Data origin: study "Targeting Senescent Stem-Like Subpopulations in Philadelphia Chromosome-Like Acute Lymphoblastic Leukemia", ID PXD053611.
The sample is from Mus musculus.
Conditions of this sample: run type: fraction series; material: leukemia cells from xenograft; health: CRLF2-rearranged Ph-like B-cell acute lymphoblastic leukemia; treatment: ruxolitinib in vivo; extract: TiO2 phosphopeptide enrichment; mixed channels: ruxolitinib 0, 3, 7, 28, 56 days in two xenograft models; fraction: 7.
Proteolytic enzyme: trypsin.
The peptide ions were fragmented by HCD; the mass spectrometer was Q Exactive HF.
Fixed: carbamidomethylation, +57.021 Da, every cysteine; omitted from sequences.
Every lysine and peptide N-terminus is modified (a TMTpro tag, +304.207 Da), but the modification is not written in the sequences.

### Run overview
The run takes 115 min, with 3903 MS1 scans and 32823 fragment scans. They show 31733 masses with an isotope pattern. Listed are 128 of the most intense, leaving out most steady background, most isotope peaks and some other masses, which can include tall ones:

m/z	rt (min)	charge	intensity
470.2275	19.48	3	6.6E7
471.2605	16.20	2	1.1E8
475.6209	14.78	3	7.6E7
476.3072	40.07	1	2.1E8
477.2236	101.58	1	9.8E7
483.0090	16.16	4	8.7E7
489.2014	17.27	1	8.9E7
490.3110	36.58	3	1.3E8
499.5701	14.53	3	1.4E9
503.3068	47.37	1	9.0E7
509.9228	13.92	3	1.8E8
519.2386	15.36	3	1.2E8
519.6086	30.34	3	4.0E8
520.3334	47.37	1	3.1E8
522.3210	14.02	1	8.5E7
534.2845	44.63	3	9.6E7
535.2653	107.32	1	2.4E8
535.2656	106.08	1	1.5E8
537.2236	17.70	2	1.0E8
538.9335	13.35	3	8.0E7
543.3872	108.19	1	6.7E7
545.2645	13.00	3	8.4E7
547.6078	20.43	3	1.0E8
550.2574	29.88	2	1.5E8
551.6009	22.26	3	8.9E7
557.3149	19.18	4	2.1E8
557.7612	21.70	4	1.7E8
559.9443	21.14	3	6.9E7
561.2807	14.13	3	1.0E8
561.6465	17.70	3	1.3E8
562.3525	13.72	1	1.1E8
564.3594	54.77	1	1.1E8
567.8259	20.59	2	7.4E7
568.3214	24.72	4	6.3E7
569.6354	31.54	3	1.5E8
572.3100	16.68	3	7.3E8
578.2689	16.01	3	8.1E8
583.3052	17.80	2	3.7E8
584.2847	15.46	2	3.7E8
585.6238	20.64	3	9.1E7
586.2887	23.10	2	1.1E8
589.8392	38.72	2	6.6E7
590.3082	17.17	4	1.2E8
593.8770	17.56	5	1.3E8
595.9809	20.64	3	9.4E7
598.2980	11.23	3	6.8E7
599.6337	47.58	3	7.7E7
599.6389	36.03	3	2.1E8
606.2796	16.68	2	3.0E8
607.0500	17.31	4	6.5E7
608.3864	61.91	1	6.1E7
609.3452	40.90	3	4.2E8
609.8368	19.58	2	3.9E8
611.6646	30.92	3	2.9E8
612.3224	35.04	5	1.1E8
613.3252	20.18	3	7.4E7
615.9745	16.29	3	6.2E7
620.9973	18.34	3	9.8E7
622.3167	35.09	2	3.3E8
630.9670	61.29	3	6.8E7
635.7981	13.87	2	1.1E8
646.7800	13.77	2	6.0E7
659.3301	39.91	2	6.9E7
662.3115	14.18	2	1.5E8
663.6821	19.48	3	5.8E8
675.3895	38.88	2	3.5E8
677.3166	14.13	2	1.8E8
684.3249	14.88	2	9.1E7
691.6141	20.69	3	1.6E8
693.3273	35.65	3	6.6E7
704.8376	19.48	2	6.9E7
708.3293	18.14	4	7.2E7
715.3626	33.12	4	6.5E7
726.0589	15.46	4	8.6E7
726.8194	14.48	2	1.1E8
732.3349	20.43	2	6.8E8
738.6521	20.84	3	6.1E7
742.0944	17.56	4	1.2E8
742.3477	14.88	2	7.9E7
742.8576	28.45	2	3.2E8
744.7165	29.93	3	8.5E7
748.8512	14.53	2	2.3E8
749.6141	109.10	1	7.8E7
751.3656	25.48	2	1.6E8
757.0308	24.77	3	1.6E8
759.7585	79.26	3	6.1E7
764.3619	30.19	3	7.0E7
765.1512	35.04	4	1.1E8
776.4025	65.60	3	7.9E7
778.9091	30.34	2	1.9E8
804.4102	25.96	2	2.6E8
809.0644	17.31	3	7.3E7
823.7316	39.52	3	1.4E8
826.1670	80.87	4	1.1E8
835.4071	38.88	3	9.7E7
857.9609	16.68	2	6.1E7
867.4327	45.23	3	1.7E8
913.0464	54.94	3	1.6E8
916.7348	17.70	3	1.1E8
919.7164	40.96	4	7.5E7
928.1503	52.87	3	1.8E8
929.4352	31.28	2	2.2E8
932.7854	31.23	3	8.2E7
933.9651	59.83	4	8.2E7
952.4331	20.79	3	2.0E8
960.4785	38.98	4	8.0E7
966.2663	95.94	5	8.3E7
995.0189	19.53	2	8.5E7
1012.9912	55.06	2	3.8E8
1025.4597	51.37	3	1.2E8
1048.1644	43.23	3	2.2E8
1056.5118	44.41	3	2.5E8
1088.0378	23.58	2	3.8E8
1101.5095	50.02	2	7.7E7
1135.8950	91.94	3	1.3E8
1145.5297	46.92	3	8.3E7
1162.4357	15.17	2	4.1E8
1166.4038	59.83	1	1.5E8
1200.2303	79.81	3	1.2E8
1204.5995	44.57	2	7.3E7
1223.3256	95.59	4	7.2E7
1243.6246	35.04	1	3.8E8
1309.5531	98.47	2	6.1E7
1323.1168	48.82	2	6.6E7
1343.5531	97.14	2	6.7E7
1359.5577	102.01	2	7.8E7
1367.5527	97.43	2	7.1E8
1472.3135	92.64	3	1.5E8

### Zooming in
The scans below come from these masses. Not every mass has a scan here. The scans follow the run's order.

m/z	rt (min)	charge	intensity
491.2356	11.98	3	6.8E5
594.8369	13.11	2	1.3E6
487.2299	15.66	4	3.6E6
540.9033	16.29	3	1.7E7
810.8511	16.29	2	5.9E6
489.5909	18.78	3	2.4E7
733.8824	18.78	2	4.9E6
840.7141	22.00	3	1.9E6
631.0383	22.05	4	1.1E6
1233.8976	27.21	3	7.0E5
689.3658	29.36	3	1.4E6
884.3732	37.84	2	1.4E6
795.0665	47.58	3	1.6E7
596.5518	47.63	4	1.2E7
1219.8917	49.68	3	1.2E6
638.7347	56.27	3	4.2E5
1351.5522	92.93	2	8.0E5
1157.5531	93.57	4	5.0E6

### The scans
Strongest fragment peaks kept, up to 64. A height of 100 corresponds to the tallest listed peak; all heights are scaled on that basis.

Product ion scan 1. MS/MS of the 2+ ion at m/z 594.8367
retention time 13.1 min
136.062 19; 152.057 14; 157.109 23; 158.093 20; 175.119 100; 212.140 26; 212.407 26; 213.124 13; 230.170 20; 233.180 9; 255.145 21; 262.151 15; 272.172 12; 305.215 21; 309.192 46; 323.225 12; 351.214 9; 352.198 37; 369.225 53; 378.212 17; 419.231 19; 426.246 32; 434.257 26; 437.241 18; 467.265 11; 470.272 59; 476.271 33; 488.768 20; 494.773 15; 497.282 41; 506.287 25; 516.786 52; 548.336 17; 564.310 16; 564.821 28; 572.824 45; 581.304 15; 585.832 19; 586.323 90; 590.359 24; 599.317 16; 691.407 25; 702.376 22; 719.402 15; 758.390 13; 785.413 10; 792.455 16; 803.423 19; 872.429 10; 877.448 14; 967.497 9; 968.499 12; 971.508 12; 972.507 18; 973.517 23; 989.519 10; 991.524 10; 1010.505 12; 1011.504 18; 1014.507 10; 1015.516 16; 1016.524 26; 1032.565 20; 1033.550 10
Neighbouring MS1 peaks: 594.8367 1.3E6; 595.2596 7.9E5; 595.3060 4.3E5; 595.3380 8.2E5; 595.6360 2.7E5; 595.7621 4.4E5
Ion assignments:
ion	m/z
y1	175.119
y2	272.172
y3	369.225
y4	470.272
y5	599.317
y6(2+)	378.212
b1	434.257
b2	590.359
b3	719.402
y1-H2O	157.109
y1-NH3	158.093
y2-NH3	255.145
y3-H2O	351.214
y3-NH3	352.198
y5-H2O	581.304
b3-NH3	702.376
b4-NH3	803.423
a3	691.407
precursor-H2O(2+)	585.832
precursor-NH3(2+)	586.323
cleaved tag	305.215
Sequence: ERETPPR
Assignment confidence: 99%

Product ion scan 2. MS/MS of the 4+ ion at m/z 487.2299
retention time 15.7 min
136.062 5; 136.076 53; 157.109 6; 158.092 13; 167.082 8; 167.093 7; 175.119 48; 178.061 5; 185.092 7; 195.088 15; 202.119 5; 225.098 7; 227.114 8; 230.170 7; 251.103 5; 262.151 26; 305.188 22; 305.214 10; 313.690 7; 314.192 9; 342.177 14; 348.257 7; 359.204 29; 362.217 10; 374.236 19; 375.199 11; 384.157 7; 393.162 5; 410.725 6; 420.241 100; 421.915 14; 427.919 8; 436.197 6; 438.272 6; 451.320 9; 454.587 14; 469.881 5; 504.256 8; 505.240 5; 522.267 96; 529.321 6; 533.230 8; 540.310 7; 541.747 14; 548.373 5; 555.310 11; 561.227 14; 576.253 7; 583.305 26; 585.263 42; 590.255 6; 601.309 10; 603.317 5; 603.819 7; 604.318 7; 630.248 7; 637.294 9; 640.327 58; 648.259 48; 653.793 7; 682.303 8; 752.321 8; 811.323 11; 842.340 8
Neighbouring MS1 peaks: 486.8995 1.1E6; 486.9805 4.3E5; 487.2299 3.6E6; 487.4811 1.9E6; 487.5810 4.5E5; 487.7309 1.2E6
Ion assignments:
ion	m/z
y1	175.119
y2	262.151
y3	359.204
y4	522.267
y5	637.294
y6	752.321
y9(2+)	541.747
y10(2+)	585.263
y11(2+)	653.793
y11(3+)	436.197
y12(2+)	682.303
b1	420.241
b2	583.305
b3	640.327
y1-H2O	157.109
y1-NH3	158.092
y3-NH3	342.177
y4-H2O	504.256
y4-NH3	505.240
y9-NH3(2+)	533.230
y10-H2O(2+)	576.253
a2	555.310
internal-PS-H2O	167.082
internal-GH-CO	167.093
internal-PS	185.092
internal-GH	195.088
internal-HS	225.098
Imm-Y	136.076
cleaved tag	305.214
Sequence: DYGHSSSRDDYPSR
Assignment confidence: 99%

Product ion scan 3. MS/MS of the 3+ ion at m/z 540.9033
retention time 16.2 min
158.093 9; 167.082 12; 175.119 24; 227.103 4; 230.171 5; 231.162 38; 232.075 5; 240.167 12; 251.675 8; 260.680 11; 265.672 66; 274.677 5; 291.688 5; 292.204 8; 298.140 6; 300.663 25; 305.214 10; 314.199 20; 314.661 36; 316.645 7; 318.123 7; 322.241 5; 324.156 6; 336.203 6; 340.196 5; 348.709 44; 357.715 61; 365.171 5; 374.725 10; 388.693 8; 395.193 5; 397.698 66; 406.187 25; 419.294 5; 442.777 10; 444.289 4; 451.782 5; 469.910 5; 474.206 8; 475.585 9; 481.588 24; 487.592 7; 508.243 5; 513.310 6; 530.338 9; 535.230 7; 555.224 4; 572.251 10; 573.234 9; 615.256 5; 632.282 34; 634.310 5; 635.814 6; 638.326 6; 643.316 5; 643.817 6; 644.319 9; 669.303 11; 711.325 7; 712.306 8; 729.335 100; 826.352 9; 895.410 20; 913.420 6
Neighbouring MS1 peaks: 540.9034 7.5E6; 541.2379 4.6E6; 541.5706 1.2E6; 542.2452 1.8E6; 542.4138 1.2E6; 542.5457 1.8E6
Ion assignments:
ion	m/z
y1	175.119
y3	406.187
y4	535.230
y5	632.282
y5(2+)	316.645
y6	729.335
y6(2+)	365.171
b1(2+)	231.162
b2(2+)	314.661
y1-NH3	158.093
y2-NH3	318.123
y5-NH3	615.256
y6-H2O	711.325
y6-NH3	712.306
y8-H3PO4	895.410
b2-H3PO4	530.338
b2-H3PO4(2+)	265.672
b3-H3PO4(2+)	314.199
b4-H3PO4(2+)	397.698
precursor-H3PO4(3+)	508.243
internal-PE	227.103
internal-AC	232.075
internal-PEA	298.140
internal-PPE	324.156
internal-PPEA	395.193
internal-PPEAC	555.224
cleaved tag	305.214
Sequence: RS(ph)PS(ph)PPEACR
Assignment confidence: 99%

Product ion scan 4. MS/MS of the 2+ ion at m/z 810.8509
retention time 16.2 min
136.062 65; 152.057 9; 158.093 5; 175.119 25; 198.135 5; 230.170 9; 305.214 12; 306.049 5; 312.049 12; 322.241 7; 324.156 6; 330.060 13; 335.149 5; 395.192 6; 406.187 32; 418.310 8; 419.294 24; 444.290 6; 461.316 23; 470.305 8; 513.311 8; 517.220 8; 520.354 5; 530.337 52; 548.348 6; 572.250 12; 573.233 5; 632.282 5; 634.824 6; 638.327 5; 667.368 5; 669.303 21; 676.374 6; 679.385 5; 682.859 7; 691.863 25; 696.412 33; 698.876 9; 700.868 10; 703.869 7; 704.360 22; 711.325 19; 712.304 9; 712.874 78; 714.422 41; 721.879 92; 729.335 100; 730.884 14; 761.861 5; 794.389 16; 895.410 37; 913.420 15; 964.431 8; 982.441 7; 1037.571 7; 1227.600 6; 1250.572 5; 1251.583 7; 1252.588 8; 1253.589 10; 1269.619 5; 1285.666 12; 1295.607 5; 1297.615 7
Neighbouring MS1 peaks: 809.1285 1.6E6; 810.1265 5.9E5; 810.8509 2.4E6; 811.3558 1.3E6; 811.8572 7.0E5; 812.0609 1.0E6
The same neutral mass as scan 3, in a different charge state and at about the same time. Recurring here: scan 3's y1, y3, y5 and y6.
Ion assignments:
ion	m/z
y1	175.119
y2	335.149
y3	406.187
y5	632.282
y6	729.335
b1	461.316
y1-NH3	158.093
y4-H2O	517.220
y6-H2O	711.325
y6-NH3	712.304
y8-H3PO4	895.410
b2-H3PO4	530.337
b4-H3PO4	794.389
precursor-H3PO4(2+)	761.861
internal-PPE	324.156
internal-PPEA	395.192
cleaved tag	305.214
Sequence: RS(ph)PS(ph)PPEACR
Assignment confidence: 99%

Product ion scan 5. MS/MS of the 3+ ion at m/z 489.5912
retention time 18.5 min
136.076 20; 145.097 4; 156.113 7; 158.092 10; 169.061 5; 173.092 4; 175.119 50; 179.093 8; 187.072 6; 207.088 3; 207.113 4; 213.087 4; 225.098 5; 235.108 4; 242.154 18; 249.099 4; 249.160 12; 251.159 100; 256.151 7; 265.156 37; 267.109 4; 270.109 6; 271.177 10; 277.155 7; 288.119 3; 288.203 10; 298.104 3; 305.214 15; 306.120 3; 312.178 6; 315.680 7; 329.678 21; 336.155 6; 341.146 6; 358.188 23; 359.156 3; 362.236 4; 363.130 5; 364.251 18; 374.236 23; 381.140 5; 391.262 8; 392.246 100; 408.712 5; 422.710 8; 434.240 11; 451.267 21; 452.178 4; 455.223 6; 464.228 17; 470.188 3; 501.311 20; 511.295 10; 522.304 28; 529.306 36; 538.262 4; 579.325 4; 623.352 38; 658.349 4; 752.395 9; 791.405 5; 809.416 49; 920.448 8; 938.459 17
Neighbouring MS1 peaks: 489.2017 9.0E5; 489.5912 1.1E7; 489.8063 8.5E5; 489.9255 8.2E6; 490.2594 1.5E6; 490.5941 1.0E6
Ion assignments:
ion	m/z
y1	175.119
y2	288.203
y3	451.267
y4	522.304
y5	623.352
y5(2+)	312.178
y6	752.395
y7	809.416
y8	938.459
y9(2+)	538.262
b1	392.246
b2	529.306
b2(2+)	265.156
b3	658.349
b3(2+)	329.678
b4(2+)	358.188
b5(2+)	422.710
y1-NH3	158.092
y2-NH3	271.177
y3-NH3	434.240
y7-H2O	791.405
y8-H2O	920.448
b2-H2O	511.295
b2-H2O(2+)	256.151
b6-H2O(2+)	464.228
a1	364.251
a2	501.311
internal-TA-CO	145.097
internal-EG-H2O	169.061
internal-TA	173.092
internal-EG	187.072
internal-AY-CO	207.113
internal-AY	235.108
internal-HE-H2O	249.099
internal-YI-CO	249.160
internal-HE	267.109
internal-GET-H2O	270.109
internal-YI	277.155
internal-GET	288.119
internal-TAY	336.155
internal-GETA	359.156
Imm-Y	136.076
cleaved tag	305.214
Sequence: SHEGETAYIR
Assignment confidence: 99%

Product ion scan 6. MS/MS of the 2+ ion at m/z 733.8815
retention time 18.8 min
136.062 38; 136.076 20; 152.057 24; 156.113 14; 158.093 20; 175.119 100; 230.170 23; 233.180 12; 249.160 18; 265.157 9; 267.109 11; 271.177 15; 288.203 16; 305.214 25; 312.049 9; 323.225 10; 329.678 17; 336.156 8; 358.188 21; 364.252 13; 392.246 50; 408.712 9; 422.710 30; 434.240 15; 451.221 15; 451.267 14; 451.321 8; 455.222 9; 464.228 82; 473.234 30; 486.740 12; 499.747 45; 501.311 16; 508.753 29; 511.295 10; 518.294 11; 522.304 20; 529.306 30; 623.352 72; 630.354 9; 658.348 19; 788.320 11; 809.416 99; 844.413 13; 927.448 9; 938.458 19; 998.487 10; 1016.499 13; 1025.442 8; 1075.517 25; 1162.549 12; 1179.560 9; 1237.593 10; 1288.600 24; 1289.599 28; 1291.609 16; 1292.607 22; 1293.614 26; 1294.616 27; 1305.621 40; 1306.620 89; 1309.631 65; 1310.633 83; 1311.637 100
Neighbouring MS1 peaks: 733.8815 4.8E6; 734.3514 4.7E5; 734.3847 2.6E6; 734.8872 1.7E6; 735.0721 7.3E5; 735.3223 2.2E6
The same neutral mass as scan 5, in a different charge state and at about the same time. Shared peaks include that scan's b5(2+), y1, y2, y3, y4, y5, y7 and y8.
Ion assignments:
ion	m/z
y1	175.119
y2	288.203
y3	451.267
y4	522.304
y5	623.352
y7	809.416
y8	938.458
y9	1075.517
b1	392.246
b2	529.306
b3	658.348
b5	844.413
b5(2+)	422.710
b6(2+)	473.234
b7	1016.499
b7(2+)	508.753
b8	1179.560
y1-NH3	158.093
y2-NH3	271.177
y3-NH3	434.240
b2-H2O	511.295
b6-H2O	927.448
b6-H2O(2+)	464.228
b7-H2O	998.487
b7-H2O(2+)	499.747
a1	364.252
a2	501.311
a3	630.354
internal-HE	267.109
internal-TAY	336.156
Imm-Y	136.076
cleaved tag	305.214
Sequence: SHEGETAYIR
Assignment confidence: 99%

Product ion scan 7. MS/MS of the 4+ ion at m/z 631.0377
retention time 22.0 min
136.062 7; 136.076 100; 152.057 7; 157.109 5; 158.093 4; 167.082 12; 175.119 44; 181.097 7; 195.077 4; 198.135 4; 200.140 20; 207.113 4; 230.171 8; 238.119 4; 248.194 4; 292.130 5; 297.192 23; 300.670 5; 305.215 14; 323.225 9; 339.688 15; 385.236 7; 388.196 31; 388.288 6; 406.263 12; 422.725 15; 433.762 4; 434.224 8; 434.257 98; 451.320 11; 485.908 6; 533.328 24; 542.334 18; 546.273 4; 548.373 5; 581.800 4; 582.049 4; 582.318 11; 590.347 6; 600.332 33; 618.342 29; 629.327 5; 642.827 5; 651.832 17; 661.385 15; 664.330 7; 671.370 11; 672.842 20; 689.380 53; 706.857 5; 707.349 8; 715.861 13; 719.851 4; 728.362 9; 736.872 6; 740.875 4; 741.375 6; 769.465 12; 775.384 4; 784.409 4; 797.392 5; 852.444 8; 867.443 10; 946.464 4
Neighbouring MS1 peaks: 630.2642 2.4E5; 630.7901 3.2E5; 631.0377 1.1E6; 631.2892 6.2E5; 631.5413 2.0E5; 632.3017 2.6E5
Ion assignments:
ion	m/z
y1	175.119
y5(2+)	339.688
b1	434.257
b3	618.342
b4	689.380
b5	852.444
y1-H2O	157.109
y1-NH3	158.093
y7-H3PO4(2+)	422.725
b3-H2O	600.332
b4-H2O	671.370
b11-H3PO4(2+)	740.875
a1	406.263
a3	590.347
a4	661.385
internal-YQ	292.130
Imm-Y	136.076
cleaved tag	305.215
b11-H3PO4(2+) isotope	741.375
Sequence: EPSAYQSSTRS(ph)PS(ph)PYSRR via the M+1 peak
Assignment confidence: 60%
Next best: EPSAYQS(ph)STRSPS(ph)PYSRR via the M+1 peak (prob. 10%); EPSAYQSS(ph)TRSPS(ph)PYSRR via the M+1 peak (prob. 5%); something unlisted (prob. 25%)
Same sequence; the site is what is uncertain.

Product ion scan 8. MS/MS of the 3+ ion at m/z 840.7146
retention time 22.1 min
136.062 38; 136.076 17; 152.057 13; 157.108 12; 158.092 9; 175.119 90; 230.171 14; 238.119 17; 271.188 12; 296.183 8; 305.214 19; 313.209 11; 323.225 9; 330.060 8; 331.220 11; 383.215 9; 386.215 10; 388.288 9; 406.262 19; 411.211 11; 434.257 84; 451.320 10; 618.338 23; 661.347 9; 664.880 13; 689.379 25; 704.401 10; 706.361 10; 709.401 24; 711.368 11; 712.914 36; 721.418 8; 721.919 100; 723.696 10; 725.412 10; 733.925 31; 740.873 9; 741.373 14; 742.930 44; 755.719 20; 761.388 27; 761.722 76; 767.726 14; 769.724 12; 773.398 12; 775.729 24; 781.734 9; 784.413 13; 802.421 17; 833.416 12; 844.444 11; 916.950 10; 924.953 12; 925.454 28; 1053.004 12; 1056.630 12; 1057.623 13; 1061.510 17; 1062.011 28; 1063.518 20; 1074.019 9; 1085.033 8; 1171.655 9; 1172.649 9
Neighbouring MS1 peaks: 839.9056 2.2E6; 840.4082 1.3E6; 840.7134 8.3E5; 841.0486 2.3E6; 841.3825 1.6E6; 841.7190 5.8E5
Ion assignments:
ion	m/z
y1	175.119
y2	331.220
b1	434.257
b3	618.338
b4	689.379
b10(2+)	706.361
y1-H2O	157.108
y1-NH3	158.092
y2-H2O	313.209
y5-NH3	661.347
y7-H3PO4	844.444
b11-H3PO4(2+)	740.873
a1	406.262
Imm-Y	136.076
cleaved tag	305.214
b11-H3PO4(2+) isotope	741.373
Sequence: EPSAYQSSTRS(ph)PS(ph)PYSRR
Assignment confidence: 45%
Next best: EPSAYQSSTRS(ph)PSPYS(ph)RR (prob. 15%); something unlisted (prob. 40%)
Same sequence; the site is what is uncertain.

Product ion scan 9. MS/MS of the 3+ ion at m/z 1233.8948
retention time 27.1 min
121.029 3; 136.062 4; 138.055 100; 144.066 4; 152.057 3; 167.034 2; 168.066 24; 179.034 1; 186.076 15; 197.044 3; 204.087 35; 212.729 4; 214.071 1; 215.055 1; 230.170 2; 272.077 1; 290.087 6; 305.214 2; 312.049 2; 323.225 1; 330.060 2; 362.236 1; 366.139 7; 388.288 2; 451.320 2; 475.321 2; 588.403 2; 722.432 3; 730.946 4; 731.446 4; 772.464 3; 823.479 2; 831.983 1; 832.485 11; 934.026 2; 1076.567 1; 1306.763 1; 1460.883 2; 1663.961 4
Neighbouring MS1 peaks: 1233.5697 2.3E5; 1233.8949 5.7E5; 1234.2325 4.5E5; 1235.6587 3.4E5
Ion assignments:
ion	m/z
y1	451.320
b1	362.236
b2	475.321
b3	588.403
oxonium HexNAc fragment	138.055
oxonium HexNAc fragment	144.066
oxonium HexNAc-2H2O	168.066
oxonium HexNAc-H2O	186.076
oxonium HexNAc	204.087
oxonium HexHexNAc	366.139
Y0(2+)	730.946
Y1(2+)	832.485
Y2(2+)	934.026
Y0	1460.883
Y1	1663.961
cleaved tag	305.214
Y0(2+) isotope	731.446
Sequence: GLIGHNNK, glycosylated (about 2239 Da of glycan, composition uncertain)
Assignment confidence: 90%

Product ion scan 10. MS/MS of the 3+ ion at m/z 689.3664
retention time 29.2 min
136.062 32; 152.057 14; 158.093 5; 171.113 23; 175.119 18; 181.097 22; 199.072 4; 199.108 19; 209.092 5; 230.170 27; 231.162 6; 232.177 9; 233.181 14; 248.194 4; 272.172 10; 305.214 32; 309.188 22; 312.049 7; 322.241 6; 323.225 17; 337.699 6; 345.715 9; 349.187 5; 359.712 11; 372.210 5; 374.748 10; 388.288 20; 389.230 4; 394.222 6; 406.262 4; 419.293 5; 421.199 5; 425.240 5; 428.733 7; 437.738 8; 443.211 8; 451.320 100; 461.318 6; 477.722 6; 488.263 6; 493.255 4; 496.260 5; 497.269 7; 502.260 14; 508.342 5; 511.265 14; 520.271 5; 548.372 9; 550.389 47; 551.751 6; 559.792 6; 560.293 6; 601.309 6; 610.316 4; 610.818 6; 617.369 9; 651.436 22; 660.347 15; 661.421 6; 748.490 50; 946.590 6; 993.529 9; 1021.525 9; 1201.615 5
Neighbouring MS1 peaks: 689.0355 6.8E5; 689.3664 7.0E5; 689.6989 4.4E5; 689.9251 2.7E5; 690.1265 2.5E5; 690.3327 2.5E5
Ion assignments:
ion	m/z
y1	451.320
y2	550.389
y3	651.436
y4	748.490
y4(2+)	374.748
y6	946.590
b1	461.318
b1(2+)	231.162
b3-H3PO4	617.369
b3-H3PO4(2+)	309.188
b4-H3PO4(2+)	359.712
b5-H2O(2+)	443.211
b7-H3PO4	1021.525
b7-H3PO4(2+)	511.265
b8-H3PO4(2+)	559.792
b9-H3PO4(2+)	610.316
internal-PT-CO	171.113
internal-PT-H2O	181.097
internal-PT	199.108
cleaved tag	305.214
b8-H3PO4(2+) isotope	560.293
b9-H3PO4(2+) isotope	610.818
Sequence: RSS(ph)TSSEPTPTVK via the M+1 peak
Assignment confidence: 70%
Next best: RS(ph)STSSEPTPTVK via the M+1 peak (prob. 20%)
Same sequence; the site is what is uncertain.

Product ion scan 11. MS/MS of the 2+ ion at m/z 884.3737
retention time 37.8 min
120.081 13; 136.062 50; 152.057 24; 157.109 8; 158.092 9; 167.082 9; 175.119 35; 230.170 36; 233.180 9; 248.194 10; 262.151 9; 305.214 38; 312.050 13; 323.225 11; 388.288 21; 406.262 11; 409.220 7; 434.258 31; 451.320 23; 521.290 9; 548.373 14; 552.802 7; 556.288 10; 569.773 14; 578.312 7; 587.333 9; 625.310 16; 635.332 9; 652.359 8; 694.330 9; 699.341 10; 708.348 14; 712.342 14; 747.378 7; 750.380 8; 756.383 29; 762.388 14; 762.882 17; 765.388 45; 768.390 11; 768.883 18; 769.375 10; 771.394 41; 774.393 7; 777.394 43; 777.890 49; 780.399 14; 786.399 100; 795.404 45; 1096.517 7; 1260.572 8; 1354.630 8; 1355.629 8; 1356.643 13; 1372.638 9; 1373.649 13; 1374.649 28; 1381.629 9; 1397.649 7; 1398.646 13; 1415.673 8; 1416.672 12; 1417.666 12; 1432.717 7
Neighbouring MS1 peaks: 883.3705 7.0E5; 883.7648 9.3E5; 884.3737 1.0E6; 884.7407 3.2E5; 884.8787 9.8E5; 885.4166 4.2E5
Ion assignments:
ion	m/z
y1	175.119
y2	262.151
y3	409.220
y4	556.288
b1	434.258
b2	521.290
b3	578.312
b4	635.332
y1-H2O	157.109
y1-NH3	158.092
y5-H3PO4	625.310
y6-H3PO4	712.342
a1	406.262
Imm-F	120.081
cleaved tag	305.214
Sequence: ESGGS(ph)RSS(ph)FFSR
Assignment confidence: 75%
Next best: ESGGS(ph)RS(ph)SFFSR (prob. 15%); ESGGSRS(ph)S(ph)FFSR (prob. 5%)
Same sequence; the site is what is uncertain.

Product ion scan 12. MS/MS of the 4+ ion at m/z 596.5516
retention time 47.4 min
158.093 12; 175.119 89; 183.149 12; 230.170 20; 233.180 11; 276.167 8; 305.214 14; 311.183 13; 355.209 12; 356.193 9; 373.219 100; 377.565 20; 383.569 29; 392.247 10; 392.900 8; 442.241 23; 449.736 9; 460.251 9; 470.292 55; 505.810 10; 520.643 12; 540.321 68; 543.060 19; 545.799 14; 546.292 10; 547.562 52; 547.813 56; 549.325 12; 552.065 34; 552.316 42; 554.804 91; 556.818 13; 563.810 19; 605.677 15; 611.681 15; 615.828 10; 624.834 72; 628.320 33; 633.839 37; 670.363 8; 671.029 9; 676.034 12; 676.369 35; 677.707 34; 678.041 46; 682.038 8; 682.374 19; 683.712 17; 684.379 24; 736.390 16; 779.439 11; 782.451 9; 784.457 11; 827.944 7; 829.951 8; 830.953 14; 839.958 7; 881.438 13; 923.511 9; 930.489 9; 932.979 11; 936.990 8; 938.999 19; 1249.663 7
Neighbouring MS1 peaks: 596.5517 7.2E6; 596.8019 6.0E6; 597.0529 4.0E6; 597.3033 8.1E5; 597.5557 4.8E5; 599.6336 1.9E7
Ion assignments:
ion	m/z
y1	175.119
y2	276.167
y3	373.219
b1	392.247
b3(2+)	470.292
b4(2+)	505.810
y1-NH3	158.093
y3-H2O	355.209
y3-NH3	356.193
y4-H3PO4	442.241
y5-H3PO4	628.320
y7-H3PO4(2+)	449.736
y9-H3PO4(2+)	554.804
b5-H3PO4(2+)	540.321
cleaved tag	305.214
Sequence: SKDAS(ph)PINRWS(ph)PTR
Assignment confidence: 99%

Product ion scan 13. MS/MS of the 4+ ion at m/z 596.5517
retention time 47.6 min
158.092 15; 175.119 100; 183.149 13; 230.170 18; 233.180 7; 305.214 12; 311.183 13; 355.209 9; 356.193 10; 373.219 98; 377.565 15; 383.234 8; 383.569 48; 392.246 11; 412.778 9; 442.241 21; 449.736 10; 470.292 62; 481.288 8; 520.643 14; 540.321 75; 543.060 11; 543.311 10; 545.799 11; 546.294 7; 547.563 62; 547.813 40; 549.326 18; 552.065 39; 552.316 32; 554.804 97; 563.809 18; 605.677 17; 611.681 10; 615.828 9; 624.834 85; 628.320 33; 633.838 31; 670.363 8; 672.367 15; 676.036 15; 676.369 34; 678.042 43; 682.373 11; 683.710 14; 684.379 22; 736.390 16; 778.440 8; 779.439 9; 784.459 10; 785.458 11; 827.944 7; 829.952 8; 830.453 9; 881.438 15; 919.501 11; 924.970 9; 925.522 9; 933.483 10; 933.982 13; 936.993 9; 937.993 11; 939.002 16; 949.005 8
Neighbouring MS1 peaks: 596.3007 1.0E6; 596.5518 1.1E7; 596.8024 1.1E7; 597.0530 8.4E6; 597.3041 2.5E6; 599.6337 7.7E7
Same precursor as scan 12 and at about the same time. Shared peaks include scan 12's b1, b3(2+), y1 and y3.
Ion assignments:
ion	m/z
y1	175.119
y3	373.219
b1	392.246
b2(2+)	412.778
b3(2+)	470.292
y1-NH3	158.092
y3-H2O	355.209
y3-NH3	356.193
y4-H3PO4	442.241
y5-H3PO4	628.320
y7-H3PO4(2+)	449.736
y9-H3PO4(2+)	554.804
b5-H3PO4(2+)	540.321
internal-PINR	481.288
cleaved tag	305.214
Sequence: SKDAS(ph)PINRWS(ph)PTR
Assignment confidence: 99%

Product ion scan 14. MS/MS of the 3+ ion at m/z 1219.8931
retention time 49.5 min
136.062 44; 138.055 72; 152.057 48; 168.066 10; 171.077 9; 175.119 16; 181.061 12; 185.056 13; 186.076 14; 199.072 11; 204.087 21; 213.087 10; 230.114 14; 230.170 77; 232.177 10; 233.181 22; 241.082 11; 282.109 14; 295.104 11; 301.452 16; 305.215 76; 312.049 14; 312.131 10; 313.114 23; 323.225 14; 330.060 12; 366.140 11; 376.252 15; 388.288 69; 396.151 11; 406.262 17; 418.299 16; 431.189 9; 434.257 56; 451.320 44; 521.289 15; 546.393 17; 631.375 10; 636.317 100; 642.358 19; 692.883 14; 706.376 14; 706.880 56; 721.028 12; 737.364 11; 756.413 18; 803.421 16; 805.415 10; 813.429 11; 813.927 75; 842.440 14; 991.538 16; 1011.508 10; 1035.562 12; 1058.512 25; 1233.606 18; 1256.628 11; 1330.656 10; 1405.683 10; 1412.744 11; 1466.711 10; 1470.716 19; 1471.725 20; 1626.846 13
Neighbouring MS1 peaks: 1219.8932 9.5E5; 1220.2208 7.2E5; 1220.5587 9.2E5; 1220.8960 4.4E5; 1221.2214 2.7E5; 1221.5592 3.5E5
Ion assignments:
ion	m/z
b1	434.257
b2	521.289
b3	636.317
b4	737.364
b6(2+)	642.358
b7	1412.744
b7(2+)	706.880
b8(2+)	756.413
b9	1626.846
b9(2+)	813.927
b10(2+)	842.440
y4-H3PO4	431.189
b9-NH3(2+)	805.415
b18-NH3(2+)	1470.716
a1	406.262
cleaved tag	305.215
Sequence: ESDTKNEVN(deam)GT(ph)SEDIKSEGDT(ph)QSN
Assignment confidence: 85%
Next best: something unlisted (prob. 15%)

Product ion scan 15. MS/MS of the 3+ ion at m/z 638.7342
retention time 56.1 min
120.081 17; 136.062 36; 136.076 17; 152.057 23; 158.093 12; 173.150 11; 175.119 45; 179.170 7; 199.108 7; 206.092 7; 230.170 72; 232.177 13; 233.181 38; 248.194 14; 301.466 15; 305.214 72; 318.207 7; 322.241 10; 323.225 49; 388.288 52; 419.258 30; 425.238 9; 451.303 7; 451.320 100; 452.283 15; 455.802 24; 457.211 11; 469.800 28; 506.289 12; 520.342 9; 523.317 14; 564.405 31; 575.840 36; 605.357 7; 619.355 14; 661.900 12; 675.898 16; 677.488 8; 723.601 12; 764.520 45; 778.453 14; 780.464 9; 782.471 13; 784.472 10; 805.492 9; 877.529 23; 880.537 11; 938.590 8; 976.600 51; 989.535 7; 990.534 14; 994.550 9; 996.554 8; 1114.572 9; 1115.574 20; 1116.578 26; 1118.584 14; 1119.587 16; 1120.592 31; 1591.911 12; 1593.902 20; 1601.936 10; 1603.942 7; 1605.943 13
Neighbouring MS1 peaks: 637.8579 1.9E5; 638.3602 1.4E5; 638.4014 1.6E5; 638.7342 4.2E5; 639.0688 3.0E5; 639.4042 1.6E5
Ion assignments:
ion	m/z
y1	451.320
y2	564.405
y3	677.488
y4	764.520
y6	976.600
b1	419.258
b2	506.289
b3	938.590
b3(2+)	469.800
b5(2+)	575.840
b6(2+)	619.355
b7(2+)	675.898
cleaved tag	305.214
Sequence: NSKPDSLLK
Assignment confidence: 99%

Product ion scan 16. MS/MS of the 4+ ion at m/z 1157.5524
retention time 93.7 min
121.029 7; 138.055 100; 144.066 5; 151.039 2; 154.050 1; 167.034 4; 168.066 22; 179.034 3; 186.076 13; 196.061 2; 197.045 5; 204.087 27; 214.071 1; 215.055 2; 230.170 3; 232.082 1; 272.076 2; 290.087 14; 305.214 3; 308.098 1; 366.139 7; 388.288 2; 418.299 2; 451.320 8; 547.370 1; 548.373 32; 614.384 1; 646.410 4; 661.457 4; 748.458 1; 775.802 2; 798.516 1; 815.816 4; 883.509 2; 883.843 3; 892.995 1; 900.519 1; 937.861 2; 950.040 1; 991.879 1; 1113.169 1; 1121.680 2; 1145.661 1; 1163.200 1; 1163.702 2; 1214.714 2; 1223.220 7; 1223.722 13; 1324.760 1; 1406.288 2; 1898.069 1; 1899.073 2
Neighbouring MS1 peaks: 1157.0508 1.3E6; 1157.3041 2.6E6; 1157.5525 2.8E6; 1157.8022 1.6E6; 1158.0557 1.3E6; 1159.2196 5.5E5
Ion assignments:
ion	m/z
y1	451.320
y2	548.373
y3	661.457
y4	798.516
b1	418.299
b3	646.410
oxonium HexNAc fragment	138.055
oxonium HexNAc fragment	144.066
oxonium HexNAc-2H2O	168.066
oxonium HexNAc-H2O	186.076
oxonium HexNAc	204.087
oxonium HexHexNAc	366.139
Y1(3+)	815.816
Y2(3+)	883.509
Y0(2+)	1121.680
Y1(2+)	1223.220
Y2(2+)	1324.760
cleaved tag	305.214
Y2(3+) isotope	883.843
Y1(2+) isotope	1223.722
Sequence: LLDLSRNNLTHLPK, glycosylated (about 2385 Da of glycan, composition uncertain)
Assignment confidence: 90%

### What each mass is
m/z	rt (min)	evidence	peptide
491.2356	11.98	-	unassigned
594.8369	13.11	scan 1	ERETPPR
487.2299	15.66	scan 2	DYGHSSSRDDYPSR
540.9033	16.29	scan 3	RS(ph)PS(ph)PPEACR
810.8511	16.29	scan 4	RS(ph)PS(ph)PPEACR
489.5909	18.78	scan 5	SHEGETAYIR
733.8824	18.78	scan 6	SHEGETAYIR
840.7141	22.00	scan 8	EPSAYQSSTRS(ph)PS(ph)PYSRR (only a guess)
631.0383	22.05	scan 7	EPSAYQSSTRS(ph)PS(ph)PYSRR via the M+1 peak (uncertain)
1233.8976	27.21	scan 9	GLIGHNNK with an N-glycan of about 2239 Da, composition not settled
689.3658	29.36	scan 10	RSS(ph)TSSEPTPTVK via the M+1 peak (site uncertain)
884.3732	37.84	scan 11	ESGGS(ph)RSS(ph)FFSR (site uncertain)
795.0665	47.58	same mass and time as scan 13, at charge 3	SKDAS(ph)PINRWS(ph)PTR
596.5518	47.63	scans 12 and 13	SKDAS(ph)PINRWS(ph)PTR
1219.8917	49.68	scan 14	ESDTKNEVN(deam)GT(ph)SEDIKSEGDT(ph)QSN
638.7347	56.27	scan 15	NSKPDSLLK
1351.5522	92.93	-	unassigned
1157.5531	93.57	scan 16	LLDLSRNNLTHLPK with an N-glycan of about 2385 Da, composition not settled